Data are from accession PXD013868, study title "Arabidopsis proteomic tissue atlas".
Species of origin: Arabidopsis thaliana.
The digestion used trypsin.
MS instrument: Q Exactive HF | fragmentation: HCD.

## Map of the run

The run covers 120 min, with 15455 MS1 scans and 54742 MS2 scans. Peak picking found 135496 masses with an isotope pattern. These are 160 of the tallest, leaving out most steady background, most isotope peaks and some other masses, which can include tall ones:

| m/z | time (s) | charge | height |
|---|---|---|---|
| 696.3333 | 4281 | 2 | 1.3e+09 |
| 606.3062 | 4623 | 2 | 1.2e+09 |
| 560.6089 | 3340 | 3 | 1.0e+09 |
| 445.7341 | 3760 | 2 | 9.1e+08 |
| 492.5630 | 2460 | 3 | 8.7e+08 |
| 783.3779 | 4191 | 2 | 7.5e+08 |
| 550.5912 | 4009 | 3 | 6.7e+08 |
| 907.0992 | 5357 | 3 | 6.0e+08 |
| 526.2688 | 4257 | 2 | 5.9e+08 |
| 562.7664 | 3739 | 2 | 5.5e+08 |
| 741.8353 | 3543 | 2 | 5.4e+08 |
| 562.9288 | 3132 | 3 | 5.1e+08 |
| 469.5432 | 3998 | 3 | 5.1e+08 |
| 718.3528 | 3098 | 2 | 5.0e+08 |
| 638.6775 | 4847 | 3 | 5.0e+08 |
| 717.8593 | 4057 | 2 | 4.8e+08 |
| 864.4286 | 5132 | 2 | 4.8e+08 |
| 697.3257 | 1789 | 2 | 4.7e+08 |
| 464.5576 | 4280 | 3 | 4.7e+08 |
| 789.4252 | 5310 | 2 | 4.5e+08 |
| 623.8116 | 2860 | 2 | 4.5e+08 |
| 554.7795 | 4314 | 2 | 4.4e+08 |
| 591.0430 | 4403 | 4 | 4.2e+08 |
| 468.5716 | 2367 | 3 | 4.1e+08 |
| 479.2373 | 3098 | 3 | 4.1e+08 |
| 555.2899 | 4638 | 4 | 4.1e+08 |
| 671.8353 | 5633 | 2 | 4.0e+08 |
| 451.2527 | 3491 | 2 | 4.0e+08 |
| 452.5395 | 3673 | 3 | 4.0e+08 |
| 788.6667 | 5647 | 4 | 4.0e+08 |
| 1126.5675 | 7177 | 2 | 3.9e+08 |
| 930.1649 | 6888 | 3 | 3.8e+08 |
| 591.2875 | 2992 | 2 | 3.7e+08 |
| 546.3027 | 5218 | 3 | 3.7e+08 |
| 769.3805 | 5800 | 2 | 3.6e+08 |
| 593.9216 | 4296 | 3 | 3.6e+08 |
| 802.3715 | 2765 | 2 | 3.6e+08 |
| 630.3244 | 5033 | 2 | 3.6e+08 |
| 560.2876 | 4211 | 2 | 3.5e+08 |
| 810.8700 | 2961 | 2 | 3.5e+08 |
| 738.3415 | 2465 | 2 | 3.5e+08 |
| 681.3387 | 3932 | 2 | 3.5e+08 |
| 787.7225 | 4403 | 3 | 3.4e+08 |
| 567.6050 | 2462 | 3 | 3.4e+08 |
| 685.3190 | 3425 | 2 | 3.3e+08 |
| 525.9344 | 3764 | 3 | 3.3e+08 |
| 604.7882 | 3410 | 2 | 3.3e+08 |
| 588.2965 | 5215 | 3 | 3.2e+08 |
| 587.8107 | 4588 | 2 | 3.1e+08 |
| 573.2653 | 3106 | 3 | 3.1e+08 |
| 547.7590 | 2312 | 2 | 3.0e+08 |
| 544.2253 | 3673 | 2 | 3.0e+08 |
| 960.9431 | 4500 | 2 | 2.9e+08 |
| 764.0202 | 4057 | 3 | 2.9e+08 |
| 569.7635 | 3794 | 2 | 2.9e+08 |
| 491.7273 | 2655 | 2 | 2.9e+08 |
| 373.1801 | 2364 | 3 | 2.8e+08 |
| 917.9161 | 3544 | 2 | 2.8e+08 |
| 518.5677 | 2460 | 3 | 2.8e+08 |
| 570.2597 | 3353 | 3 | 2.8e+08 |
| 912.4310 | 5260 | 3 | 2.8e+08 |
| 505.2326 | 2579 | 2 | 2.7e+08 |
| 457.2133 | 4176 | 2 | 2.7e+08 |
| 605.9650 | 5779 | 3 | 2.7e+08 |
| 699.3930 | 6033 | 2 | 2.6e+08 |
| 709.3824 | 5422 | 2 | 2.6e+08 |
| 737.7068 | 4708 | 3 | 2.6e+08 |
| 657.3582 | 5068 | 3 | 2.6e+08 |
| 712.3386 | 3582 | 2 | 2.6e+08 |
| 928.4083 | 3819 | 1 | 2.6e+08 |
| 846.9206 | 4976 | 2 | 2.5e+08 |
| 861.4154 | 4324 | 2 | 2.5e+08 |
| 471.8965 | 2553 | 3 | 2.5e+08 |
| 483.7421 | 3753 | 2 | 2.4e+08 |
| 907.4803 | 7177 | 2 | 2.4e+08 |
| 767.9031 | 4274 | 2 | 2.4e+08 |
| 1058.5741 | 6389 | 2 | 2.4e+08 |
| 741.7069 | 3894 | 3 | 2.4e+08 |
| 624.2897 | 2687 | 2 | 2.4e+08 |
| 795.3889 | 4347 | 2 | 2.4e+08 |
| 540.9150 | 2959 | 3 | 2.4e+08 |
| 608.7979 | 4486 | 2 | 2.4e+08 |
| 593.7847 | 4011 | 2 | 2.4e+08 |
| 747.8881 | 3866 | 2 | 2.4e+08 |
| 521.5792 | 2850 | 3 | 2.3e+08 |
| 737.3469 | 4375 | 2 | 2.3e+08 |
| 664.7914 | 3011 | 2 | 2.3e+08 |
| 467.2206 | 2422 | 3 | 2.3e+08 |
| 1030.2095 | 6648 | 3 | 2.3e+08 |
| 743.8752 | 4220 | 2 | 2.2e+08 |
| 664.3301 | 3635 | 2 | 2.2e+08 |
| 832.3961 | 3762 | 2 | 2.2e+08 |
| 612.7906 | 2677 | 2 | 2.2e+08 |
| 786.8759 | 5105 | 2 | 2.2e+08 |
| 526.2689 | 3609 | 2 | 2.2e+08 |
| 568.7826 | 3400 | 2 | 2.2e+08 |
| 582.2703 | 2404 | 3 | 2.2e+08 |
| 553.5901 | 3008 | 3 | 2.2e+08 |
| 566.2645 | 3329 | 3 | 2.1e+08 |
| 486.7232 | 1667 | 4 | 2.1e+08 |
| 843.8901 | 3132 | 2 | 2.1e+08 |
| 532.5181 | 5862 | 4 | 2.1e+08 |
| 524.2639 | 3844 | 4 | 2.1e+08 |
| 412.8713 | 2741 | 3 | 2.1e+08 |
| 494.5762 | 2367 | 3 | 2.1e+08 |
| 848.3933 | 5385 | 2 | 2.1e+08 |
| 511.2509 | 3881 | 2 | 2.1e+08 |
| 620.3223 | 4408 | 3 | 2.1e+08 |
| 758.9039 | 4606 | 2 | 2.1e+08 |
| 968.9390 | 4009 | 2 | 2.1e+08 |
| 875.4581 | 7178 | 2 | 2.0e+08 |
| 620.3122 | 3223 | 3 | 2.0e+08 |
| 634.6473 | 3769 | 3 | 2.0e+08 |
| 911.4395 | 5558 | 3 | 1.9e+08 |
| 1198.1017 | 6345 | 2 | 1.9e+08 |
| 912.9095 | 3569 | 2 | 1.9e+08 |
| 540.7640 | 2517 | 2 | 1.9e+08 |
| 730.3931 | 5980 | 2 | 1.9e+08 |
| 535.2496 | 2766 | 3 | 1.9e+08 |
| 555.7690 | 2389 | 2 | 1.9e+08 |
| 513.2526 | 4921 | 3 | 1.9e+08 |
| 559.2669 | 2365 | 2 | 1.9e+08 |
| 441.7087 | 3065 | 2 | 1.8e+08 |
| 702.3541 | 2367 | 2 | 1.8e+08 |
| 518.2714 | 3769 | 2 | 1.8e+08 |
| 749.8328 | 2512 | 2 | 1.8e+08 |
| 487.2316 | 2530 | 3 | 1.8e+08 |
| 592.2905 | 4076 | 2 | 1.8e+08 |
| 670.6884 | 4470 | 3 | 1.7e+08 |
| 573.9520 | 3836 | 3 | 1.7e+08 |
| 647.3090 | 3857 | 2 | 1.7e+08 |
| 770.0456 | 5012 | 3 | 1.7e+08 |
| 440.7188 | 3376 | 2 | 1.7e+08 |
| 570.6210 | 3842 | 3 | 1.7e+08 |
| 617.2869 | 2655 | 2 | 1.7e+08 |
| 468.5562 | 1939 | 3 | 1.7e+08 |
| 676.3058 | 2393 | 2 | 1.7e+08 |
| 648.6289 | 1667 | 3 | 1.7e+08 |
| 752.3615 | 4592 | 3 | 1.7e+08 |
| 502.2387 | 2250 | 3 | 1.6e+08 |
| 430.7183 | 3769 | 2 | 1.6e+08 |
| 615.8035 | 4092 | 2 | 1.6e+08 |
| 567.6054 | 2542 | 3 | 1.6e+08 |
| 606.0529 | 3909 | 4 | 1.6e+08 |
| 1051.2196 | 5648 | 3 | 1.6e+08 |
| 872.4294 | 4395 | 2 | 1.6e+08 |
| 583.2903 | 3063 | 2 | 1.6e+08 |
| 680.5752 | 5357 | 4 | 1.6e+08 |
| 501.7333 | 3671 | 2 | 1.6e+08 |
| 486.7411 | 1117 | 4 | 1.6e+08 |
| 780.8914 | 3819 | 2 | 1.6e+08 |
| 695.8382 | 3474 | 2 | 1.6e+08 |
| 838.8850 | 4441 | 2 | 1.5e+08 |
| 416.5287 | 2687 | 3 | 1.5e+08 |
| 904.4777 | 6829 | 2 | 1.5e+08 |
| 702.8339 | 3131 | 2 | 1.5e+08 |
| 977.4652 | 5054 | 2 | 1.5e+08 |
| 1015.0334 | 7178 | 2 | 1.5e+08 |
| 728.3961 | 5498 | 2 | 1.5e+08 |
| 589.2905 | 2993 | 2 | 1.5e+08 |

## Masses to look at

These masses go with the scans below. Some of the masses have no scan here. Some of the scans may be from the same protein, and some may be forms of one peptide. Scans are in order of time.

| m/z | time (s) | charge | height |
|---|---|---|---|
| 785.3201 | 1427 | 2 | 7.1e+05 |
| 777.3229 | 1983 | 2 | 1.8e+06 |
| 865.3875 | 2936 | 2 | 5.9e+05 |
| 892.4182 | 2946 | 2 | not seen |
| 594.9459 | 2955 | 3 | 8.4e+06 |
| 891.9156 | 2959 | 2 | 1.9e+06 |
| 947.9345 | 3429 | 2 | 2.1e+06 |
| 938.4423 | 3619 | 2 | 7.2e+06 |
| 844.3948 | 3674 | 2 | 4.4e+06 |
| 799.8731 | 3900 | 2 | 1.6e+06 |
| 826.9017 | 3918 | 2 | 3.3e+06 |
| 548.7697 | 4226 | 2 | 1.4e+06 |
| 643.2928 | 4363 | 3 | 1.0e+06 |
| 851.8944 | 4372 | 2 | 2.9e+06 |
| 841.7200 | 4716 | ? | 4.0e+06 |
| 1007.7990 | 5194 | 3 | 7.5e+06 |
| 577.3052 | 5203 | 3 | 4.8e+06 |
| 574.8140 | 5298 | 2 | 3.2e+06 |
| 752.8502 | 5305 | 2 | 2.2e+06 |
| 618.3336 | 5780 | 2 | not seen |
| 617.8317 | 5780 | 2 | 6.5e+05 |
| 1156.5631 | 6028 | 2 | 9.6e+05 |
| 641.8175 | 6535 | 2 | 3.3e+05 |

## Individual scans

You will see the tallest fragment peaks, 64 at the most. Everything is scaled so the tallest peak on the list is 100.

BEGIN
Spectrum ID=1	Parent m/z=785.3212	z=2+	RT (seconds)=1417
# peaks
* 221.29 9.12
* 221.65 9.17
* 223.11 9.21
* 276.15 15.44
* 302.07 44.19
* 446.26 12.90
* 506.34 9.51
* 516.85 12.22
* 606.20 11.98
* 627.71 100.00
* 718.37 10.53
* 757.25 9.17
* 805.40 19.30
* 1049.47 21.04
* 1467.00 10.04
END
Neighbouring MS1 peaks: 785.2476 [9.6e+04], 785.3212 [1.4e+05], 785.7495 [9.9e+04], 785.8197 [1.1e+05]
Sequences that fit:
* SGDNM(+15.99)DESGNTGLEK	90%
From: Tetratricopeptide repeat (TPR)-like superfamily protein (At5g37590, F4K786)
Labelled peaks: [(276.15, "y2"), (446.26, "y4"), (718.37, "y7"), (805.40, "y8"), (1049.47, "y10")]

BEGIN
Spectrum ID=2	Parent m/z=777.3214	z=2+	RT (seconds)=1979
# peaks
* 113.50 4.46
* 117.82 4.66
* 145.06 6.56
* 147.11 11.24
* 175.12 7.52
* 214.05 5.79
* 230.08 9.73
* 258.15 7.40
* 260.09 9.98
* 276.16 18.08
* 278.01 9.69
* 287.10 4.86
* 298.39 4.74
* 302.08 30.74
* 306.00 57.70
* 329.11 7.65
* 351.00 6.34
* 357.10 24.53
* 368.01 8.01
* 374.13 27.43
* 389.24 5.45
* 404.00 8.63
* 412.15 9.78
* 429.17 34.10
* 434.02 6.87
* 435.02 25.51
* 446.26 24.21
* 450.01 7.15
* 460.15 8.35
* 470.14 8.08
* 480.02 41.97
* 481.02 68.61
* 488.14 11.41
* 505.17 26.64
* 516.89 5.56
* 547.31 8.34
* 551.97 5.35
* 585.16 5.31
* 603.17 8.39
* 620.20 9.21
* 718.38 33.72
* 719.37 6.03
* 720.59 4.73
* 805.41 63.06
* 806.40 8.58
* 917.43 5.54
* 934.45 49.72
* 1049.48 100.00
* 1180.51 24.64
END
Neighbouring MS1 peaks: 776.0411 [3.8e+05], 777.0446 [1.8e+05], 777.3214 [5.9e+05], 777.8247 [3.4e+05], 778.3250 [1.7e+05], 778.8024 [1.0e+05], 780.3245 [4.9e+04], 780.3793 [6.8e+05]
Compared with scan 1, this peptide measures about 16.00 Da lighter. Recurring here: scan 1's y2, y4, y7, y8 and y10.
Sequences that fit:
* SGDNMDESGNTGLEK	99%
From: Tetratricopeptide repeat (TPR)-like superfamily protein (At5g37590, F4K786)
Labelled peaks: [(147.11, "y1"), (276.16, "y2"), (389.24, "y3"), (446.26, "y4"), (547.31, "y5"), (718.38, "y7"), (805.41, "y8"), (934.45, "y9"), (1049.48, "y10"), (1180.51, "y11"), (145.06, "b2"), (260.09, "b3"), (374.13, "b4"), (505.17, "b5"), (620.20, "b6"), (258.15, "y2-H2O"), (917.43, "y9-NH3"), (357.10, "b4-NH3"), (488.14, "b5-NH3"), (603.17, "b6-NH3"), (230.08, "DN internal"), (287.10, "GDN internal")]

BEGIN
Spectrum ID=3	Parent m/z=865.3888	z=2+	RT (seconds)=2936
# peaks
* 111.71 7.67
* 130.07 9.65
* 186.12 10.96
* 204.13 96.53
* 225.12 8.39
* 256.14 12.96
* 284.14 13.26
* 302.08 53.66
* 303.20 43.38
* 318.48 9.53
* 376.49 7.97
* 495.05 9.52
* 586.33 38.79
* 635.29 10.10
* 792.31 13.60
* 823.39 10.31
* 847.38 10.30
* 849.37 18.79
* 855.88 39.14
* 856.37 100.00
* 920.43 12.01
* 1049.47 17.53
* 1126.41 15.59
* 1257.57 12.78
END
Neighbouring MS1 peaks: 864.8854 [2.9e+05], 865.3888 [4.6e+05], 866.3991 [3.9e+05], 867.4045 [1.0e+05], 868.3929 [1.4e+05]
Sequences that fit:
* QLDDAHESSC(+57.02)PWVGK at M+1	90%
From: Uncharacterized protein (AN1_LOCUS1855, A0A654EBN1)
Labelled peaks: [(204.13, "y2"), (303.20, "y3"), (586.33, "y5"), (920.43, "y8"), (1049.47, "y9"), (1257.57, "y11"), (186.12, "y2-H2O"), (225.12, "b2-NH3"), (792.31, "b7-NH3"), (1126.41, "b10-NH3"), (855.88, "parent-H2O^2"), (856.37, "parent-NH3^2"), (256.14, "PW-CO internal"), (284.14, "PW internal")]

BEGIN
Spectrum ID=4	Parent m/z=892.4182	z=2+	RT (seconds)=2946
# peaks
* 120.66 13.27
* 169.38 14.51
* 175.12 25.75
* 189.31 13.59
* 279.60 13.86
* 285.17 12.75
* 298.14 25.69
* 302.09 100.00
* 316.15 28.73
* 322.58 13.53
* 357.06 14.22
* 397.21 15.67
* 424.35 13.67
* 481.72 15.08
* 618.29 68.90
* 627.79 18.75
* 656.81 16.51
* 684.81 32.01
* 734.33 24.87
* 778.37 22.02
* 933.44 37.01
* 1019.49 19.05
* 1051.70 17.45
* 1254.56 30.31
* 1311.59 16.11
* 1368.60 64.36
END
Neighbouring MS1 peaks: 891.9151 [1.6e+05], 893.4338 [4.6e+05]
Sequences that fit:
* DLSVGGPSHSLDAENER at M+1	90%
From: Uncharacterized protein (AN1_LOCUS1855, A0A654EBN1)
Labelled peaks: [(175.12, "y1"), (618.29, "y5"), (933.44, "y8"), (1254.56, "y11"), (627.79, "y11^2"), (1311.59, "y12"), (1368.60, "y13"), (684.81, "y13^2"), (316.15, "b3"), (298.14, "b3-H2O"), (397.21, "b4-H2O")]

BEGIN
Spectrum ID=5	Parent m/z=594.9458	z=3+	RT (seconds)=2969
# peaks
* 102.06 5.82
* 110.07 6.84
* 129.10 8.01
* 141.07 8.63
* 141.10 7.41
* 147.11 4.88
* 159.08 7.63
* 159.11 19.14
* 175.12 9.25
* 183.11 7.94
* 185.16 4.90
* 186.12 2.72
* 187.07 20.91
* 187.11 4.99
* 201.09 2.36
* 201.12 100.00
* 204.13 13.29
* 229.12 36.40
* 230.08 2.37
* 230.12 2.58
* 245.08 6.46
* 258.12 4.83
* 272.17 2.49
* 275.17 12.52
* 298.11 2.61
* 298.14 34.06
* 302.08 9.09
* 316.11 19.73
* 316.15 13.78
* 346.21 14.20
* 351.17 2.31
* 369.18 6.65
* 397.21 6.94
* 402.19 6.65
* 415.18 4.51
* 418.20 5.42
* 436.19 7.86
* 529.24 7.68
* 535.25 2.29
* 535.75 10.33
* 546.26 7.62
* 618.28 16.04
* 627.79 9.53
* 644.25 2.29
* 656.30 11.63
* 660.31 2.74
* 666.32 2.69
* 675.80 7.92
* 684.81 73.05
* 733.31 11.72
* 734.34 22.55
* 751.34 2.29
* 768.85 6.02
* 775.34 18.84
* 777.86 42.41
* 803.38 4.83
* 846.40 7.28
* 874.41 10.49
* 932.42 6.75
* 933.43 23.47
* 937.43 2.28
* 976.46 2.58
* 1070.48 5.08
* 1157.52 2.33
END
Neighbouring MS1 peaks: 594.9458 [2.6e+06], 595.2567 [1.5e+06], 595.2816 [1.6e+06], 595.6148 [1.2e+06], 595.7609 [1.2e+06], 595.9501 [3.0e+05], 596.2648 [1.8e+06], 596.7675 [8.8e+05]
Sequences that fit:
* DLSVGGPSHSLDAENER	99%
From: Uncharacterized protein (AN1_LOCUS1855, A0A654EBN1)
Labelled peaks: [(175.12, "y1"), (618.28, "y5"), (733.31, "y6"), (846.40, "y7"), (933.43, "y8"), (1070.48, "y9"), (535.75, "y9^2"), (1157.52, "y10"), (627.79, "y11^2"), (656.30, "y12^2"), (684.81, "y13^2"), (734.34, "y14^2"), (777.86, "y15^2"), (229.12, "b2"), (316.15, "b3"), (529.24, "y4-H2O"), (675.80, "y13-H2O^2"), (768.85, "y15-H2O^2"), (298.14, "b3-H2O"), (397.21, "b4-H2O"), (201.12, "a2"), (159.08, "DA-CO internal"), (159.11, "SV-CO internal"), (187.07, "DA internal"), (187.11, "SV internal"), (201.09, "AE internal"), (298.11, "DAE-H2O internal"), (316.11, "DAE internal"), (102.06, "imm(E)"), (110.07, "imm(H)")]

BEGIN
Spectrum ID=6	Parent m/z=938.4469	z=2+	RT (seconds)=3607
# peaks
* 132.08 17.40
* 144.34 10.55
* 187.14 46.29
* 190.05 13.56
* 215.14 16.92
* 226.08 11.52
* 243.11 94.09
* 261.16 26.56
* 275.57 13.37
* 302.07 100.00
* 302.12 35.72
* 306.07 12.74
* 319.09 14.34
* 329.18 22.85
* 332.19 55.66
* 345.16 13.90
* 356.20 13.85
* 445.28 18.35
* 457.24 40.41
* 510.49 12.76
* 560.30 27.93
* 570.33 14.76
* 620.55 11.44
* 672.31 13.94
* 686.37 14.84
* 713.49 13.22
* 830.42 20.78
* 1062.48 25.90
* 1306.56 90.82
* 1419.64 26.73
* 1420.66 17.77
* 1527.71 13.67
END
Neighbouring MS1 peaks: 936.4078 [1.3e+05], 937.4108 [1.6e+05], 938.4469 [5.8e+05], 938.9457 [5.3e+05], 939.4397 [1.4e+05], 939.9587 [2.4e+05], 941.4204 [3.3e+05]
Sequences that fit:
* TINQLDENEC(+57.02)VDLANK	90%
From: GDSL esterase/lipase At2g23540 (At2g23540, O80470)
Labelled peaks: [(261.16, "y2"), (332.19, "y3"), (445.28, "y4"), (560.30, "y5"), (1062.48, "y9"), (1306.56, "y11"), (1419.64, "y12"), (215.14, "b2"), (329.18, "b3"), (457.24, "b4"), (187.14, "a2"), (243.11, "NQ internal")]

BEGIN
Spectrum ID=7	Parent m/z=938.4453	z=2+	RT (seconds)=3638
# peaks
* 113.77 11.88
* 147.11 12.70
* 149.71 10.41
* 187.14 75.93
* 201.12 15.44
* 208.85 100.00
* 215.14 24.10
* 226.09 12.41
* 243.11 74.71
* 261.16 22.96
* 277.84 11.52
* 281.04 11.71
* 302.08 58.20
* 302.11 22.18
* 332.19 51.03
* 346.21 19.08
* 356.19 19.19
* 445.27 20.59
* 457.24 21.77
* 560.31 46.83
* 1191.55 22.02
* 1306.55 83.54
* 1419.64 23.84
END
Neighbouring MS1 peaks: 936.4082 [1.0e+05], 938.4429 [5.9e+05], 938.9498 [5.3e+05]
The same precursor as scan 6. Shared peaks include that scan's b2, b4, y2, y3, y4, y5, y11 and y12.
Sequences that fit:
* TINQLDENEC(+57.02)VDLANK	99%
From: GDSL esterase/lipase At2g23540 (At2g23540, O80470)
Labelled peaks: [(147.11, "y1"), (261.16, "y2"), (332.19, "y3"), (445.27, "y4"), (560.31, "y5"), (1191.55, "y10"), (1306.55, "y11"), (1419.64, "y12"), (215.14, "b2"), (457.24, "b4"), (187.14, "a2"), (243.11, "NQ internal"), (356.19, "INQ internal")]

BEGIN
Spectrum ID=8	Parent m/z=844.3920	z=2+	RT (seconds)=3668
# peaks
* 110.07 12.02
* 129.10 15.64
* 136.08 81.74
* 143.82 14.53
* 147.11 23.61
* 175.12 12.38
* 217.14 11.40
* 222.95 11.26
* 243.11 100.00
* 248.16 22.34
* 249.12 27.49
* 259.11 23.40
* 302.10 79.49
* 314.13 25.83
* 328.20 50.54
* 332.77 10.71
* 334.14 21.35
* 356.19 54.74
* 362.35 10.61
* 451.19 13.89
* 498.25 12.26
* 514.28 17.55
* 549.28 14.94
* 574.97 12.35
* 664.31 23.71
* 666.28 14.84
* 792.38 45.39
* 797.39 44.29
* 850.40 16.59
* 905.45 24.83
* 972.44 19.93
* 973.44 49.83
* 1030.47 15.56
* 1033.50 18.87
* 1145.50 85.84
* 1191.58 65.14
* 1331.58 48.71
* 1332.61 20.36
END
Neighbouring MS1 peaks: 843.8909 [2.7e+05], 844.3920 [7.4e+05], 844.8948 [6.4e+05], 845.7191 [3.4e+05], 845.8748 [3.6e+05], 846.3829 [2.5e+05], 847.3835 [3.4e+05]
Sequences that fit:
* EFGYGTQLQDSSEVK	99%
From: Tetratricopeptide repeat (TPR)-like superfamily protein (At5g37590, F4K786)
Labelled peaks: [(147.11, "y1"), (549.28, "y5"), (664.31, "y6"), (792.38, "y7"), (905.45, "y8"), (1033.50, "y9"), (1191.58, "y11"), (334.14, "b3"), (129.10, "y1-H2O"), (259.11, "b2-H2O"), (249.12, "a2"), (136.08, "imm(Y)")]

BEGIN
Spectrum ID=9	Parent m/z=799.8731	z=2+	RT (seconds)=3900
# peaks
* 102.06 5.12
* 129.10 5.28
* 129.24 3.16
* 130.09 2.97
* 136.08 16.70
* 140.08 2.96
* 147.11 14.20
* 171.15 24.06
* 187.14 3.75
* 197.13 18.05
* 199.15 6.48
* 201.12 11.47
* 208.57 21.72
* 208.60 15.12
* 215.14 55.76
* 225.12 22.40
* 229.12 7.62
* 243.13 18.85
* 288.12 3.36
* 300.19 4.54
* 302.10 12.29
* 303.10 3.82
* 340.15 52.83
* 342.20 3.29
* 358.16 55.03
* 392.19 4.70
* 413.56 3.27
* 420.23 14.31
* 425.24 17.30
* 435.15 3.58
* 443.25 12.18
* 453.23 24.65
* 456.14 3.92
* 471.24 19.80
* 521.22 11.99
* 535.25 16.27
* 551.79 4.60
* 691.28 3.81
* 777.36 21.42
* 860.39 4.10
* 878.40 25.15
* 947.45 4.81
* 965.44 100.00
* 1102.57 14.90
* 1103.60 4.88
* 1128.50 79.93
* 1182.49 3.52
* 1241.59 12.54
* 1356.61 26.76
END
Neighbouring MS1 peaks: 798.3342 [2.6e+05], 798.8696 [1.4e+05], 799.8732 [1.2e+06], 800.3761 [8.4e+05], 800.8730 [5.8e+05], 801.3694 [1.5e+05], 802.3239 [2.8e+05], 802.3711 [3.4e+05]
Sequences that fit:
* EIDLYSTNQDC(+57.02)IK	99%
From: Ras-related protein RABC1 (RABC1, O23657)
Labelled peaks: [(147.11, "y1"), (420.23, "y3"), (535.25, "y4"), (777.36, "y6"), (878.40, "y7"), (965.44, "y8"), (1128.50, "y9"), (1241.59, "y10"), (1356.61, "y11"), (243.13, "b2"), (358.16, "b3"), (471.24, "b4"), (129.10, "y1-H2O"), (130.09, "y1-NH3"), (860.39, "y7-H2O"), (225.12, "b2-H2O"), (340.15, "b3-H2O"), (453.23, "b4-H2O"), (102.06, "a1"), (215.14, "a2"), (443.25, "a4"), (201.12, "ID-CO internal"), (229.12, "ID internal"), (136.08, "imm(Y)")]

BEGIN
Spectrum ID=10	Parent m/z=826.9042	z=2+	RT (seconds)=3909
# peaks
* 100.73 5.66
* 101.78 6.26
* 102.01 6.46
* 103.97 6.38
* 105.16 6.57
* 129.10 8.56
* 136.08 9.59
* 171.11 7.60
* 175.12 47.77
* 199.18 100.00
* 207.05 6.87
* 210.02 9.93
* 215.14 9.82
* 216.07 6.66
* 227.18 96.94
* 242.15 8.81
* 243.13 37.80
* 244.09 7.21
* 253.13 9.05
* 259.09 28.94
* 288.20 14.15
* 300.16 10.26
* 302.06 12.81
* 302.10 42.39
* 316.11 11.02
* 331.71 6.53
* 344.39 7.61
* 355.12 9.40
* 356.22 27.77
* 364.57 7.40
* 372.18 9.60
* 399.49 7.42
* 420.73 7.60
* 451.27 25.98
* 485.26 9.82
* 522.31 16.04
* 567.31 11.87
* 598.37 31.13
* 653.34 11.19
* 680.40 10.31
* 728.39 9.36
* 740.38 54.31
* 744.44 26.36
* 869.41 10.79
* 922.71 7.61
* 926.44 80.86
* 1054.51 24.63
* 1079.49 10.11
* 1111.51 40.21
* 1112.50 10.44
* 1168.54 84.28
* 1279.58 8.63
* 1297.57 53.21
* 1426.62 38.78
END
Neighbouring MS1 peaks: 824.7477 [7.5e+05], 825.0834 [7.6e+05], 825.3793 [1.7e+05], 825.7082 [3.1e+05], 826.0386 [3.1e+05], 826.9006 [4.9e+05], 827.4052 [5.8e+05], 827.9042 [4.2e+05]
Sequences that fit:
* ILEEGGQGESMAYIR	99%
From: Tetratricopeptide repeat (TPR)-like superfamily protein (At5g37590, F4K786)
Labelled peaks: [(175.12, "y1"), (288.20, "y2"), (451.27, "y3"), (522.31, "y4"), (653.34, "y5"), (740.38, "y6"), (869.41, "y7"), (926.44, "y8"), (1054.51, "y9"), (1111.51, "y10"), (1168.54, "y11"), (1297.57, "y12"), (1426.62, "y13"), (227.18, "b2"), (356.22, "b3"), (485.26, "b4"), (1279.58, "y12-H2O"), (199.18, "a2"), (215.14, "LE-CO internal"), (243.13, "LE internal"), (244.09, "EGG internal"), (259.09, "EE internal"), (316.11, "EEG internal"), (372.18, "LEE internal"), (136.08, "imm(Y)")]

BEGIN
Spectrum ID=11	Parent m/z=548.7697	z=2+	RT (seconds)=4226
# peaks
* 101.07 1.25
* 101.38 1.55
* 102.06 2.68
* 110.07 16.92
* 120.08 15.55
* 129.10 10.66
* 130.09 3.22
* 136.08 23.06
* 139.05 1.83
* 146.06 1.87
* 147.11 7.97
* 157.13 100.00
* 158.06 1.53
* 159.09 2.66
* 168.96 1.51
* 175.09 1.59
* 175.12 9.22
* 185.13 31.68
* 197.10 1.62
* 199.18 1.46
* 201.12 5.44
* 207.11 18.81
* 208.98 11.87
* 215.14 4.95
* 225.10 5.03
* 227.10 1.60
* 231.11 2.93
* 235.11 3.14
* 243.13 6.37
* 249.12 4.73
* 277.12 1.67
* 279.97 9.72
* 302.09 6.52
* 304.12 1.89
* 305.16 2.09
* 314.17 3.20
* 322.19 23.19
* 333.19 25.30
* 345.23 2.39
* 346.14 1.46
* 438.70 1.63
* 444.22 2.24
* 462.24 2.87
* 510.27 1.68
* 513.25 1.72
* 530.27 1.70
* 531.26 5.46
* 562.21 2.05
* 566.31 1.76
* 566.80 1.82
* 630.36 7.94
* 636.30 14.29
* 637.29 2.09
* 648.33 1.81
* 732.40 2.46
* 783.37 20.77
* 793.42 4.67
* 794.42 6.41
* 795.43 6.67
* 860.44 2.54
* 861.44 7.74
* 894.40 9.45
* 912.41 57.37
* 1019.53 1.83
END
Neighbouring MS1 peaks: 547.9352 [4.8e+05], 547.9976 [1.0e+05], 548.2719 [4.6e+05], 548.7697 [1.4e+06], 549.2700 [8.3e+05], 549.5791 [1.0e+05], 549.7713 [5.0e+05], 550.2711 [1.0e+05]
Sequences that fit:
* AIEFSSEWK	99%
From: Hydroxyproline O-galactosyltransferase GALT2 (GALT2, A7XDQ9)
Labelled peaks: [(147.11, "y1"), (333.19, "y2"), (462.24, "y3"), (636.30, "y5"), (783.37, "y6"), (912.41, "y7"), (513.25, "y8^2"), (185.13, "b2"), (314.17, "b3"), (129.10, "y1-H2O"), (130.09, "y1-NH3"), (444.22, "y3-H2O"), (531.26, "y4-H2O"), (894.40, "y7-H2O"), (157.13, "a2"), (207.11, "FS-CO internal"), (215.14, "IE-CO internal"), (235.11, "FS internal"), (243.13, "IE internal"), (249.12, "EF-CO internal"), (277.12, "EF internal"), (102.06, "imm(E)"), (120.08, "imm(F)"), (159.09, "imm(W)")]

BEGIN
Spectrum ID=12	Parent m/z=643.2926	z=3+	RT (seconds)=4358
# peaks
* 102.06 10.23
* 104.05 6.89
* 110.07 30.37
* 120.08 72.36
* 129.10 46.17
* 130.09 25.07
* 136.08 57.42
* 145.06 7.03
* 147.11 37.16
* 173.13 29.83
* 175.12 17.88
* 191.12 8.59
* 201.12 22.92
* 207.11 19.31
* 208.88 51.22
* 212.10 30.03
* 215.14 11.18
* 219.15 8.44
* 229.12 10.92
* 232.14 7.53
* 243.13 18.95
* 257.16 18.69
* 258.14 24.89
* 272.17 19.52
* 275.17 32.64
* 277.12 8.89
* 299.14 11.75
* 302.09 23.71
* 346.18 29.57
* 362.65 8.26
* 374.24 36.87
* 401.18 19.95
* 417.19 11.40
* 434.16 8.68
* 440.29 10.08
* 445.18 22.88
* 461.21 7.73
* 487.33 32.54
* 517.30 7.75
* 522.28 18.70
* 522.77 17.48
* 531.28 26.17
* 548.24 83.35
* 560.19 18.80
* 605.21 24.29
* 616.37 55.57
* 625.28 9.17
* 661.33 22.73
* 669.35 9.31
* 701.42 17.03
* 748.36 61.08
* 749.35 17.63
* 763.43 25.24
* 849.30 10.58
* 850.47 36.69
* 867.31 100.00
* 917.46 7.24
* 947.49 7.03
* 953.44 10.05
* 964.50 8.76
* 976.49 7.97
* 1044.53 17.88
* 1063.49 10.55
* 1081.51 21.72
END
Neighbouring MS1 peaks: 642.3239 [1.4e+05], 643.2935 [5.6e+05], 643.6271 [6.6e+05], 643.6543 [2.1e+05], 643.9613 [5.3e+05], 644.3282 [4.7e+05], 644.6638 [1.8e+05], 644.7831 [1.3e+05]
Sequences that fit:
* GSYHC(+57.02)FDPNSFEIVQK	99%
From: NOT2/NOT3/NOT5 C-terminal domain-containing protein (AN1_LOCUS836, A0A654EIE3)
Labelled peaks: [(147.11, "y1"), (275.17, "y2"), (374.24, "y3"), (487.33, "y4"), (616.37, "y5"), (763.43, "y6"), (850.47, "y7"), (964.50, "y8"), (531.28, "y9^2"), (145.06, "b2"), (445.18, "b4"), (605.21, "b5"), (867.31, "b7"), (434.16, "b7^2"), (129.10, "y1-H2O"), (130.09, "y1-NH3"), (257.16, "y2-H2O"), (258.14, "y2-NH3"), (947.49, "y8-NH3"), (1044.53, "y9-NH3"), (522.28, "y9-H2O^2"), (522.77, "y9-NH3^2"), (849.30, "b7-H2O"), (417.19, "a4"), (212.10, "PN internal"), (215.14, "EI-CO internal"), (243.13, "EI internal"), (277.12, "FE internal"), (299.14, "PNS internal"), (560.19, "HC(+57.02)FD internal"), (102.06, "imm(E)"), (110.07, "imm(H)"), (120.08, "imm(F)"), (136.08, "imm(Y)")]

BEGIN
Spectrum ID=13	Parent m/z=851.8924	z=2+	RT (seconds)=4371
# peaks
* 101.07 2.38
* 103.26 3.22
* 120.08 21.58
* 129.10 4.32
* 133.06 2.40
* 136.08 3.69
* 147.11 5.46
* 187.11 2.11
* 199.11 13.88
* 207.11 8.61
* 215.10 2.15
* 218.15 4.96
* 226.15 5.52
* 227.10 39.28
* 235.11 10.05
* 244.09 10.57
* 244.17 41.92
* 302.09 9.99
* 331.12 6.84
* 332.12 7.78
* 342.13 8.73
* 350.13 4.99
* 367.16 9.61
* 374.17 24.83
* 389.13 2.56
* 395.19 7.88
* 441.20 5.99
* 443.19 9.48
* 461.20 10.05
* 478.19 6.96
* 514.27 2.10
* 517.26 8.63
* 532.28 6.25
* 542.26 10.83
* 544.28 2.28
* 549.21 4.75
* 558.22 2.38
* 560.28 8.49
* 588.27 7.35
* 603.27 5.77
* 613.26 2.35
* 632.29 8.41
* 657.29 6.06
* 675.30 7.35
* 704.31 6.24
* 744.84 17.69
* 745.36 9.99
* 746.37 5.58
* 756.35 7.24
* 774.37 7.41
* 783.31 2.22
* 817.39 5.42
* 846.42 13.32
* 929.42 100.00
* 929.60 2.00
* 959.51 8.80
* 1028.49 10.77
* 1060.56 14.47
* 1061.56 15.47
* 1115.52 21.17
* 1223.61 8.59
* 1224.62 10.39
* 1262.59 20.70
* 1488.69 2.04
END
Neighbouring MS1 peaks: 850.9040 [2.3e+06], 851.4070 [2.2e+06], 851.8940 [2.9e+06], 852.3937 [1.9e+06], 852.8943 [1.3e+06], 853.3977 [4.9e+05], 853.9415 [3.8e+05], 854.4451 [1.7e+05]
Sequences that fit:
* VDPEFSVPQC(+57.02)YYAK	99%
From: NOT2/NOT3/NOT5 C-terminal domain-containing protein (AN1_LOCUS836, A0A654EIE3)
Labelled peaks: [(147.11, "y1"), (218.15, "y2"), (544.28, "y4"), (704.31, "y5"), (929.42, "y7"), (1028.49, "y8"), (1115.52, "y9"), (1262.59, "y10"), (1488.69, "y12"), (744.84, "y12^2"), (215.10, "b2"), (441.20, "b4"), (588.27, "b5"), (675.30, "b6"), (774.37, "b7"), (129.10, "y1-H2O"), (657.29, "b6-H2O"), (756.35, "b7-H2O"), (187.11, "a2"), (560.28, "a5"), (746.37, "a7"), (342.13, "DPE internal"), (374.17, "PEF internal"), (461.20, "PEFS internal"), (549.21, "PQC(+57.02)Y internal"), (783.31, "PQC(+57.02)YYA internal"), (101.07, "imm(Q)"), (120.08, "imm(F)"), (136.08, "imm(Y)")]
Likely co-fragmented peptide: FSDQYTLTIDSADPK (2+), giving b2 235.11, y2 244.17, b3 350.13, b4 478.19, y5 517.26, y6 632.29, y8 846.42, y10 1060.56, y11 1223.61

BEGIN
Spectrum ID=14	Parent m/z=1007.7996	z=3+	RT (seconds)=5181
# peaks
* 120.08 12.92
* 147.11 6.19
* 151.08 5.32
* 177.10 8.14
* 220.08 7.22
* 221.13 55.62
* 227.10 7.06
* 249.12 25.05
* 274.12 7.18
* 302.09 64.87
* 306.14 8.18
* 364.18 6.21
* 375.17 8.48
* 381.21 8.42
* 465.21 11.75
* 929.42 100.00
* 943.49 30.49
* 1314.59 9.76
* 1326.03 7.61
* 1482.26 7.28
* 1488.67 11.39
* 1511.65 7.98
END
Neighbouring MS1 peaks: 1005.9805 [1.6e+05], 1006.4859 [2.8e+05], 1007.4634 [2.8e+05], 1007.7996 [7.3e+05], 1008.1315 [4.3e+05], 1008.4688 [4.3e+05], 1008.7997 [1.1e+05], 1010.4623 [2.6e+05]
Sequences that fit:
* TFGSPWSNEPSKVDPEFSVPQC(+57.02)YYAK at M+1	90%
From: NOT2/NOT3/NOT5 C-terminal domain-containing protein (AN1_LOCUS836, A0A654EIE3)
Labelled peaks: [(147.11, "y1"), (381.21, "y3"), (929.42, "y7"), (465.21, "y7^2"), (1488.67, "y12"), (1314.59, "y22^2"), (249.12, "b2"), (306.14, "b3"), (364.18, "y3-NH3"), (375.17, "b4-H2O"), (221.13, "a2"), (227.10, "EP internal"), (120.08, "imm(F)")]

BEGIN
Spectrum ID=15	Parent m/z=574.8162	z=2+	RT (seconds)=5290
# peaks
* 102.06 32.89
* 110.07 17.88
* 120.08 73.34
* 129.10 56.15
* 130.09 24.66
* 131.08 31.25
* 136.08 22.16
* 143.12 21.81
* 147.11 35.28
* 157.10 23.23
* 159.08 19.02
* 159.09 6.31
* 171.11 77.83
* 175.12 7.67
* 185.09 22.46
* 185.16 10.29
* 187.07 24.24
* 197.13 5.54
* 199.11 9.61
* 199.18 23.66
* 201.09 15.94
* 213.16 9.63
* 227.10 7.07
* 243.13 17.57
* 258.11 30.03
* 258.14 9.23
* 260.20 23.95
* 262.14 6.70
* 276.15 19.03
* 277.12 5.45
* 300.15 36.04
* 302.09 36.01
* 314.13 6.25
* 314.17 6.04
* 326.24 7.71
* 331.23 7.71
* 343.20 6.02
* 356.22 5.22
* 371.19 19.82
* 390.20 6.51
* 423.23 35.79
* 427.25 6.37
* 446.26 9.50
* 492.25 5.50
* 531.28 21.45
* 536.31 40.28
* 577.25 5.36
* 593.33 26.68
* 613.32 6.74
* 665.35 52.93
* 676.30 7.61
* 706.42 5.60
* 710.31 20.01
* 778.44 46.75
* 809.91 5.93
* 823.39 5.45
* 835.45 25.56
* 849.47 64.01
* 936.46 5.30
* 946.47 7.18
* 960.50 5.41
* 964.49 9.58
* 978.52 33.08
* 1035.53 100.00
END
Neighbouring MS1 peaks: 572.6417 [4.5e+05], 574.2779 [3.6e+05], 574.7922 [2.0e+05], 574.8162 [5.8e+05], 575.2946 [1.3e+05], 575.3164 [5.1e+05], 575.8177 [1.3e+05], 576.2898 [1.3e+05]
Sequences that fit:
* LGEALELFEK	99%
From: Tetratricopeptide repeat (TPR)-like superfamily protein (At5g37590, F4K786)
Labelled peaks: [(147.11, "y1"), (276.15, "y2"), (423.23, "y3"), (536.31, "y4"), (665.35, "y5"), (778.44, "y6"), (849.47, "y7"), (978.52, "y8"), (1035.53, "y9"), (171.11, "b2"), (300.15, "b3"), (371.19, "b4"), (613.32, "b6"), (129.10, "y1-H2O"), (130.09, "y1-NH3"), (258.14, "y2-H2O"), (960.50, "y8-H2O"), (143.12, "a2"), (343.20, "a4"), (159.08, "GE-CO internal"), (187.07, "GE internal"), (201.09, "EA internal"), (243.13, "LE internal"), (258.11, "GEA internal"), (277.12, "FE internal"), (314.17, "EAL internal"), (356.22, "LEL internal"), (390.20, "ELF internal"), (102.06, "imm(E)"), (120.08, "imm(F)")]

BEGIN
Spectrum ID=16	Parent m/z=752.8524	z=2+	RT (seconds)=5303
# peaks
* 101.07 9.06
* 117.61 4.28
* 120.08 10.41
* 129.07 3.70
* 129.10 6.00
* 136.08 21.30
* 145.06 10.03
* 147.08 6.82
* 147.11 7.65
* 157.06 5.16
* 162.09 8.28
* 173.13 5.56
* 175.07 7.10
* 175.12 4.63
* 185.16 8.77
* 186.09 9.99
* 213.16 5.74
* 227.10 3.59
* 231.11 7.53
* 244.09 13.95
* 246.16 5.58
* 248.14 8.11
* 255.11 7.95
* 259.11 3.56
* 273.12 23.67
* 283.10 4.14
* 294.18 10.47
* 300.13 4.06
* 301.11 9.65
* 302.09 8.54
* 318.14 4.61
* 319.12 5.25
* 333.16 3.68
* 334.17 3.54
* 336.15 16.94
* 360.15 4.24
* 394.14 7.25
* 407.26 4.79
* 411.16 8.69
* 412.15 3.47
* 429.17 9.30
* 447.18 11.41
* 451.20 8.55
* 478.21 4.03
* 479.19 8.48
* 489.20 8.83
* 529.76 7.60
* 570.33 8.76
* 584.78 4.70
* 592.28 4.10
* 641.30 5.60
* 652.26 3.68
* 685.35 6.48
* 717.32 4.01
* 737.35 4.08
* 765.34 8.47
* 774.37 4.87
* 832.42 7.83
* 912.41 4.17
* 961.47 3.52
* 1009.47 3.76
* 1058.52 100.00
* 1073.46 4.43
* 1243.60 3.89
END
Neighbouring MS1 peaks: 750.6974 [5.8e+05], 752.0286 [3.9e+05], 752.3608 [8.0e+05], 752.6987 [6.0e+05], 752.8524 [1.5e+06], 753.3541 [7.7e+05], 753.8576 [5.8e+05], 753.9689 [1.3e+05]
Sequences that fit:
* SSSGQPEFDYLFK	99%
From: Ras-related protein RABC1 (RABC1, O23657)
Labelled peaks: [(147.11, "y1"), (294.18, "y2"), (407.26, "y3"), (570.33, "y4"), (685.35, "y5"), (832.42, "y6"), (961.47, "y7"), (1058.52, "y8"), (529.76, "y8^2"), (1243.60, "y10"), (175.07, "b2"), (319.12, "b4"), (447.18, "b5"), (129.10, "y1-H2O"), (584.78, "y9-H2O^2"), (157.06, "b2-H2O"), (244.09, "b3-H2O"), (301.11, "b4-H2O"), (429.17, "b5-H2O"), (147.08, "a2"), (145.06, "SG internal"), (186.09, "GQ internal"), (227.10, "PE internal"), (255.11, "SGQ-H2O internal"), (273.12, "SGQ internal"), (360.15, "SSGQ internal"), (489.20, "PEFD internal"), (652.26, "PEFDY internal"), (765.34, "PEFDYL internal"), (101.07, "imm(Q)"), (120.08, "imm(F)"), (136.08, "imm(Y)")]

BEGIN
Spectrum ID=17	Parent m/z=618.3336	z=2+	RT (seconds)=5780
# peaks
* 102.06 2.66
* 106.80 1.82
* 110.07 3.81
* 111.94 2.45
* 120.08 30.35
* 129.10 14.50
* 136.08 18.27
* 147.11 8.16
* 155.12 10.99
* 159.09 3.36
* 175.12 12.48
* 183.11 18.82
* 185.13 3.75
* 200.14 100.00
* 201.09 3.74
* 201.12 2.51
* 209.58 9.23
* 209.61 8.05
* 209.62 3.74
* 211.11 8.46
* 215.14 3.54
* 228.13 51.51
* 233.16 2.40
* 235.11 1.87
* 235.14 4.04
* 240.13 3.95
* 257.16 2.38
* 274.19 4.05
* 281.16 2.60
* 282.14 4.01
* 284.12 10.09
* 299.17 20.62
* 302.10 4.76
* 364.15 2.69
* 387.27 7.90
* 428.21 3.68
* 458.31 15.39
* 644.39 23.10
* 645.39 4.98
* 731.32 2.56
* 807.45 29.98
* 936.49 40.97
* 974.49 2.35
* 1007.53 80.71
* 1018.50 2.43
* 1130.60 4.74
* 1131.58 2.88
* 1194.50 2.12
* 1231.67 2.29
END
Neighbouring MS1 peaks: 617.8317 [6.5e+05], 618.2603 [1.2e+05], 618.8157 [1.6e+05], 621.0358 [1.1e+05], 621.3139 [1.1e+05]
Sequences that fit:
* NLAEYWALVR at M+1	99%
From: Glutathione S-transferase TCHQD (TCHQD, O80662)
Labelled peaks: [(175.12, "y1"), (274.19, "y2"), (387.27, "y3"), (458.31, "y4"), (644.39, "y5"), (807.45, "y6"), (936.49, "y7"), (1007.53, "y8"), (228.13, "b2"), (299.17, "b3"), (428.21, "b4"), (257.16, "y2-NH3"), (211.11, "b2-NH3"), (281.16, "b3-H2O"), (282.14, "b3-NH3"), (200.14, "a2"), (185.13, "LA internal"), (201.09, "AE internal"), (102.06, "imm(E)"), (136.08, "imm(Y)"), (159.09, "imm(W)")]

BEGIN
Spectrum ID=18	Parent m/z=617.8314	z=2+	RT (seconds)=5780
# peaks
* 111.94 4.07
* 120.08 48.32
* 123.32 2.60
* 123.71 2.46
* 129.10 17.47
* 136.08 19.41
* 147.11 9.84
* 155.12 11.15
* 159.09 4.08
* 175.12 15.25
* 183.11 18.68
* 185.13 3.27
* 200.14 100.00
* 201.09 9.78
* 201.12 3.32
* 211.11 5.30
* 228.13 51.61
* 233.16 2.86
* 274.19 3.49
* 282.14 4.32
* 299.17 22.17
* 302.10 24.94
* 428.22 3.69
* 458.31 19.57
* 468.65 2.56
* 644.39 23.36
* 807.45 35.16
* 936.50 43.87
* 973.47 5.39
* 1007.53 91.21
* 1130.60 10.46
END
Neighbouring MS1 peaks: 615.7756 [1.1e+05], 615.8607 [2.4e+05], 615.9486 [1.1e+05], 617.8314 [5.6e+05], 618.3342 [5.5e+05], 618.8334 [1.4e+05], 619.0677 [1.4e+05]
Sequences that fit:
* NLAEYWALVR	99%
From: Glutathione S-transferase TCHQD (TCHQD, O80662)
Labelled peaks: [(175.12, "y1"), (274.19, "y2"), (458.31, "y4"), (644.39, "y5"), (807.45, "y6"), (936.50, "y7"), (1007.53, "y8"), (228.13, "b2"), (299.17, "b3"), (428.22, "b4"), (211.11, "b2-NH3"), (282.14, "b3-NH3"), (200.14, "a2"), (185.13, "LA internal"), (201.09, "AE internal"), (136.08, "imm(Y)"), (159.09, "imm(W)")]

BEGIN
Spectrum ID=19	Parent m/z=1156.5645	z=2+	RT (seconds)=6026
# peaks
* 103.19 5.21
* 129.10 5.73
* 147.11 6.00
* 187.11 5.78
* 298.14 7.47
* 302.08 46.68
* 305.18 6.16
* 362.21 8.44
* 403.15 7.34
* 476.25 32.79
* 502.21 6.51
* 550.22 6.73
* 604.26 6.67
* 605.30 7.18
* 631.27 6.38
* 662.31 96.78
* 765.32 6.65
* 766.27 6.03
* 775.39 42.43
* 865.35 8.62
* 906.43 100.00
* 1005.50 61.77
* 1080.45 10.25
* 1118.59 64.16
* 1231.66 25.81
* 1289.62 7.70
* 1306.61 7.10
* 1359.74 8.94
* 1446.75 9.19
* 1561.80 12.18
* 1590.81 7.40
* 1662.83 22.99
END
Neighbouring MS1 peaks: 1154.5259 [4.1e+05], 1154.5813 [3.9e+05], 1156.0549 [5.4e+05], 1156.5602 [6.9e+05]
Sequences that fit: no reliable match
Part of the spectrum fits: VSEGEFTDSQIIVMLGENGTGK (2+), giving y1 147.11, b2 187.11, y3 305.18, y4 362.21, y5 476.25, b5 502.21, y7 662.31, y8 775.39, y9 906.43, y10 1005.50, b10 1080.45, y11 1118.59, y12 1231.66, b12 1306.61, y13 1359.74, y16 1662.83

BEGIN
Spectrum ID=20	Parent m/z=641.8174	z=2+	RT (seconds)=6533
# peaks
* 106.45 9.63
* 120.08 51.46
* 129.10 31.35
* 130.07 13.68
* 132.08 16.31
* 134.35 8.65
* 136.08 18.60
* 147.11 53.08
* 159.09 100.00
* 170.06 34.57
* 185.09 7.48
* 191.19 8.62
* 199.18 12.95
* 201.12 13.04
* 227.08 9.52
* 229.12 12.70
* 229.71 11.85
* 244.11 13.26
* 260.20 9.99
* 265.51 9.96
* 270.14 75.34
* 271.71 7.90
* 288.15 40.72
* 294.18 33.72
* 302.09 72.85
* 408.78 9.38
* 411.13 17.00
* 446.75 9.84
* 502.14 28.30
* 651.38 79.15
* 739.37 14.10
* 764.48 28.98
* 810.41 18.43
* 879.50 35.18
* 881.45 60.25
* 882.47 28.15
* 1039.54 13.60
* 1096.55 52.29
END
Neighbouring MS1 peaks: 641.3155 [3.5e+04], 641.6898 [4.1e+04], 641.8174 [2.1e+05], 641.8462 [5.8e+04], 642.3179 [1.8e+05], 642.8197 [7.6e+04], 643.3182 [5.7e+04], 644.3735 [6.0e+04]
Sequences that fit:
* WGC(+57.02)DLPFLFK	99%
From: Mannose-6-phosphate isomerase 1 (PMI1, Q9M884) (or a close relative)
Labelled peaks: [(147.11, "y1"), (294.18, "y2"), (651.38, "y5"), (764.48, "y6"), (879.50, "y7"), (1039.54, "y8"), (1096.55, "y9"), (244.11, "b2"), (129.10, "y1-H2O"), (201.12, "DL-CO internal"), (229.12, "DL internal"), (120.08, "imm(F)"), (159.09, "imm(W)")]

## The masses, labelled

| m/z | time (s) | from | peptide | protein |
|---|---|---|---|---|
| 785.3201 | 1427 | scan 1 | SGDNM(+15.99)DESGNTGLEK | Tetratricopeptide repeat (TPR)-like superfamily protein (F4K786) |
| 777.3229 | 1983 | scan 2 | SGDNMDESGNTGLEK | Tetratricopeptide repeat (TPR)-like superfamily protein (F4K786) |
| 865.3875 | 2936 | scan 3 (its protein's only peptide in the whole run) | QLDDAHESSC(+57.02)PWVGK at M+1 | Uncharacterized protein (A0A654EBN1) (rests on one peptide) |
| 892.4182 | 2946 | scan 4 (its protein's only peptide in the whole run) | DLSVGGPSHSLDAENER at M+1 | Uncharacterized protein (A0A654EBN1) (rests on one peptide) |
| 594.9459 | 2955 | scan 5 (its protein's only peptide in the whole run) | DLSVGGPSHSLDAENER | Uncharacterized protein (A0A654EBN1) (rests on one peptide) |
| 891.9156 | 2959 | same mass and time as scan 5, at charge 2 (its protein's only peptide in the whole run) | DLSVGGPSHSLDAENER | Uncharacterized protein (A0A654EBN1) (rests on one peptide) |
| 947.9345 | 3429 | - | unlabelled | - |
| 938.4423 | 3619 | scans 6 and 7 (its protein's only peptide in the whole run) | TINQLDENEC(+57.02)VDLANK | At2g23540 (rests on one peptide) |
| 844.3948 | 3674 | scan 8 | EFGYGTQLQDSSEVK | Tetratricopeptide repeat (TPR)-like superfamily protein (F4K786) |
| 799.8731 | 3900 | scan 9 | EIDLYSTNQDC(+57.02)IK | RABC1 |
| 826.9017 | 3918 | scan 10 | ILEEGGQGESMAYIR | Tetratricopeptide repeat (TPR)-like superfamily protein (F4K786) |
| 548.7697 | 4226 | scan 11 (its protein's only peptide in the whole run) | AIEFSSEWK | GALT2 (rests on one peptide) |
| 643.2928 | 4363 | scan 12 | GSYHC(+57.02)FDPNSFEIVQK | NOT2/NOT3/NOT5 C-terminal domain-containing protein (A0A654EIE3) |
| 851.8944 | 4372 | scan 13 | VDPEFSVPQC(+57.02)YYAK | NOT2/NOT3/NOT5 C-terminal domain-containing protein (A0A654EIE3) |
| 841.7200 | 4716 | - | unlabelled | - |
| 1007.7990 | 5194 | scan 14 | TFGSPWSNEPSKVDPEFSVPQC(+57.02)YYAK at M+1 | NOT2/NOT3/NOT5 C-terminal domain-containing protein (A0A654EIE3) |
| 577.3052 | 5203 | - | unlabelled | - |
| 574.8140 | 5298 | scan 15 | LGEALELFEK | Tetratricopeptide repeat (TPR)-like superfamily protein (F4K786) |
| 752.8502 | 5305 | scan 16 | SSSGQPEFDYLFK | RABC1 |
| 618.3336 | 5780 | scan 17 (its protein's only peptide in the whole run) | NLAEYWALVR at M+1 | TCHQD (rests on one peptide) |
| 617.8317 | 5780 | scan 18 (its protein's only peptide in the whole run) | NLAEYWALVR | TCHQD (rests on one peptide) |
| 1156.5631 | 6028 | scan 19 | unlabelled | - |
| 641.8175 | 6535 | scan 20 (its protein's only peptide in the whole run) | WGC(+57.02)DLPFLFK | PMI1 (or a close relative) (rests on one peptide) |

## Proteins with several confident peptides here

- Scans 1, 2, 8, 10 and 15: 4 peptides of Tetratricopeptide repeat (TPR)-like superfamily protein (At5g37590, F4K786). These scans cover residues 91-105, 275-289, 346-355 and 491-505 of its 555 residues.
- Scans 3, 4 and 5: 2 peptides of Uncharacterized protein (AN1_LOCUS1855, A0A654EBN1). These scans cover residues 159-173 and 545-561 of its 958 residues.
- Scans 9 and 16: 2 peptides of Ras-related protein RABC1 (RABC1, O23657). These scans cover residues 3-15 and 110-122 of its 212 residues.
- Scans 12, 13 and 14: 3 peptides of NOT2/NOT3/NOT5 C-terminal domain-containing protein (AN1_LOCUS836, A0A654EIE3). These scans cover residues 504-529 and 598-613 of its 635 residues.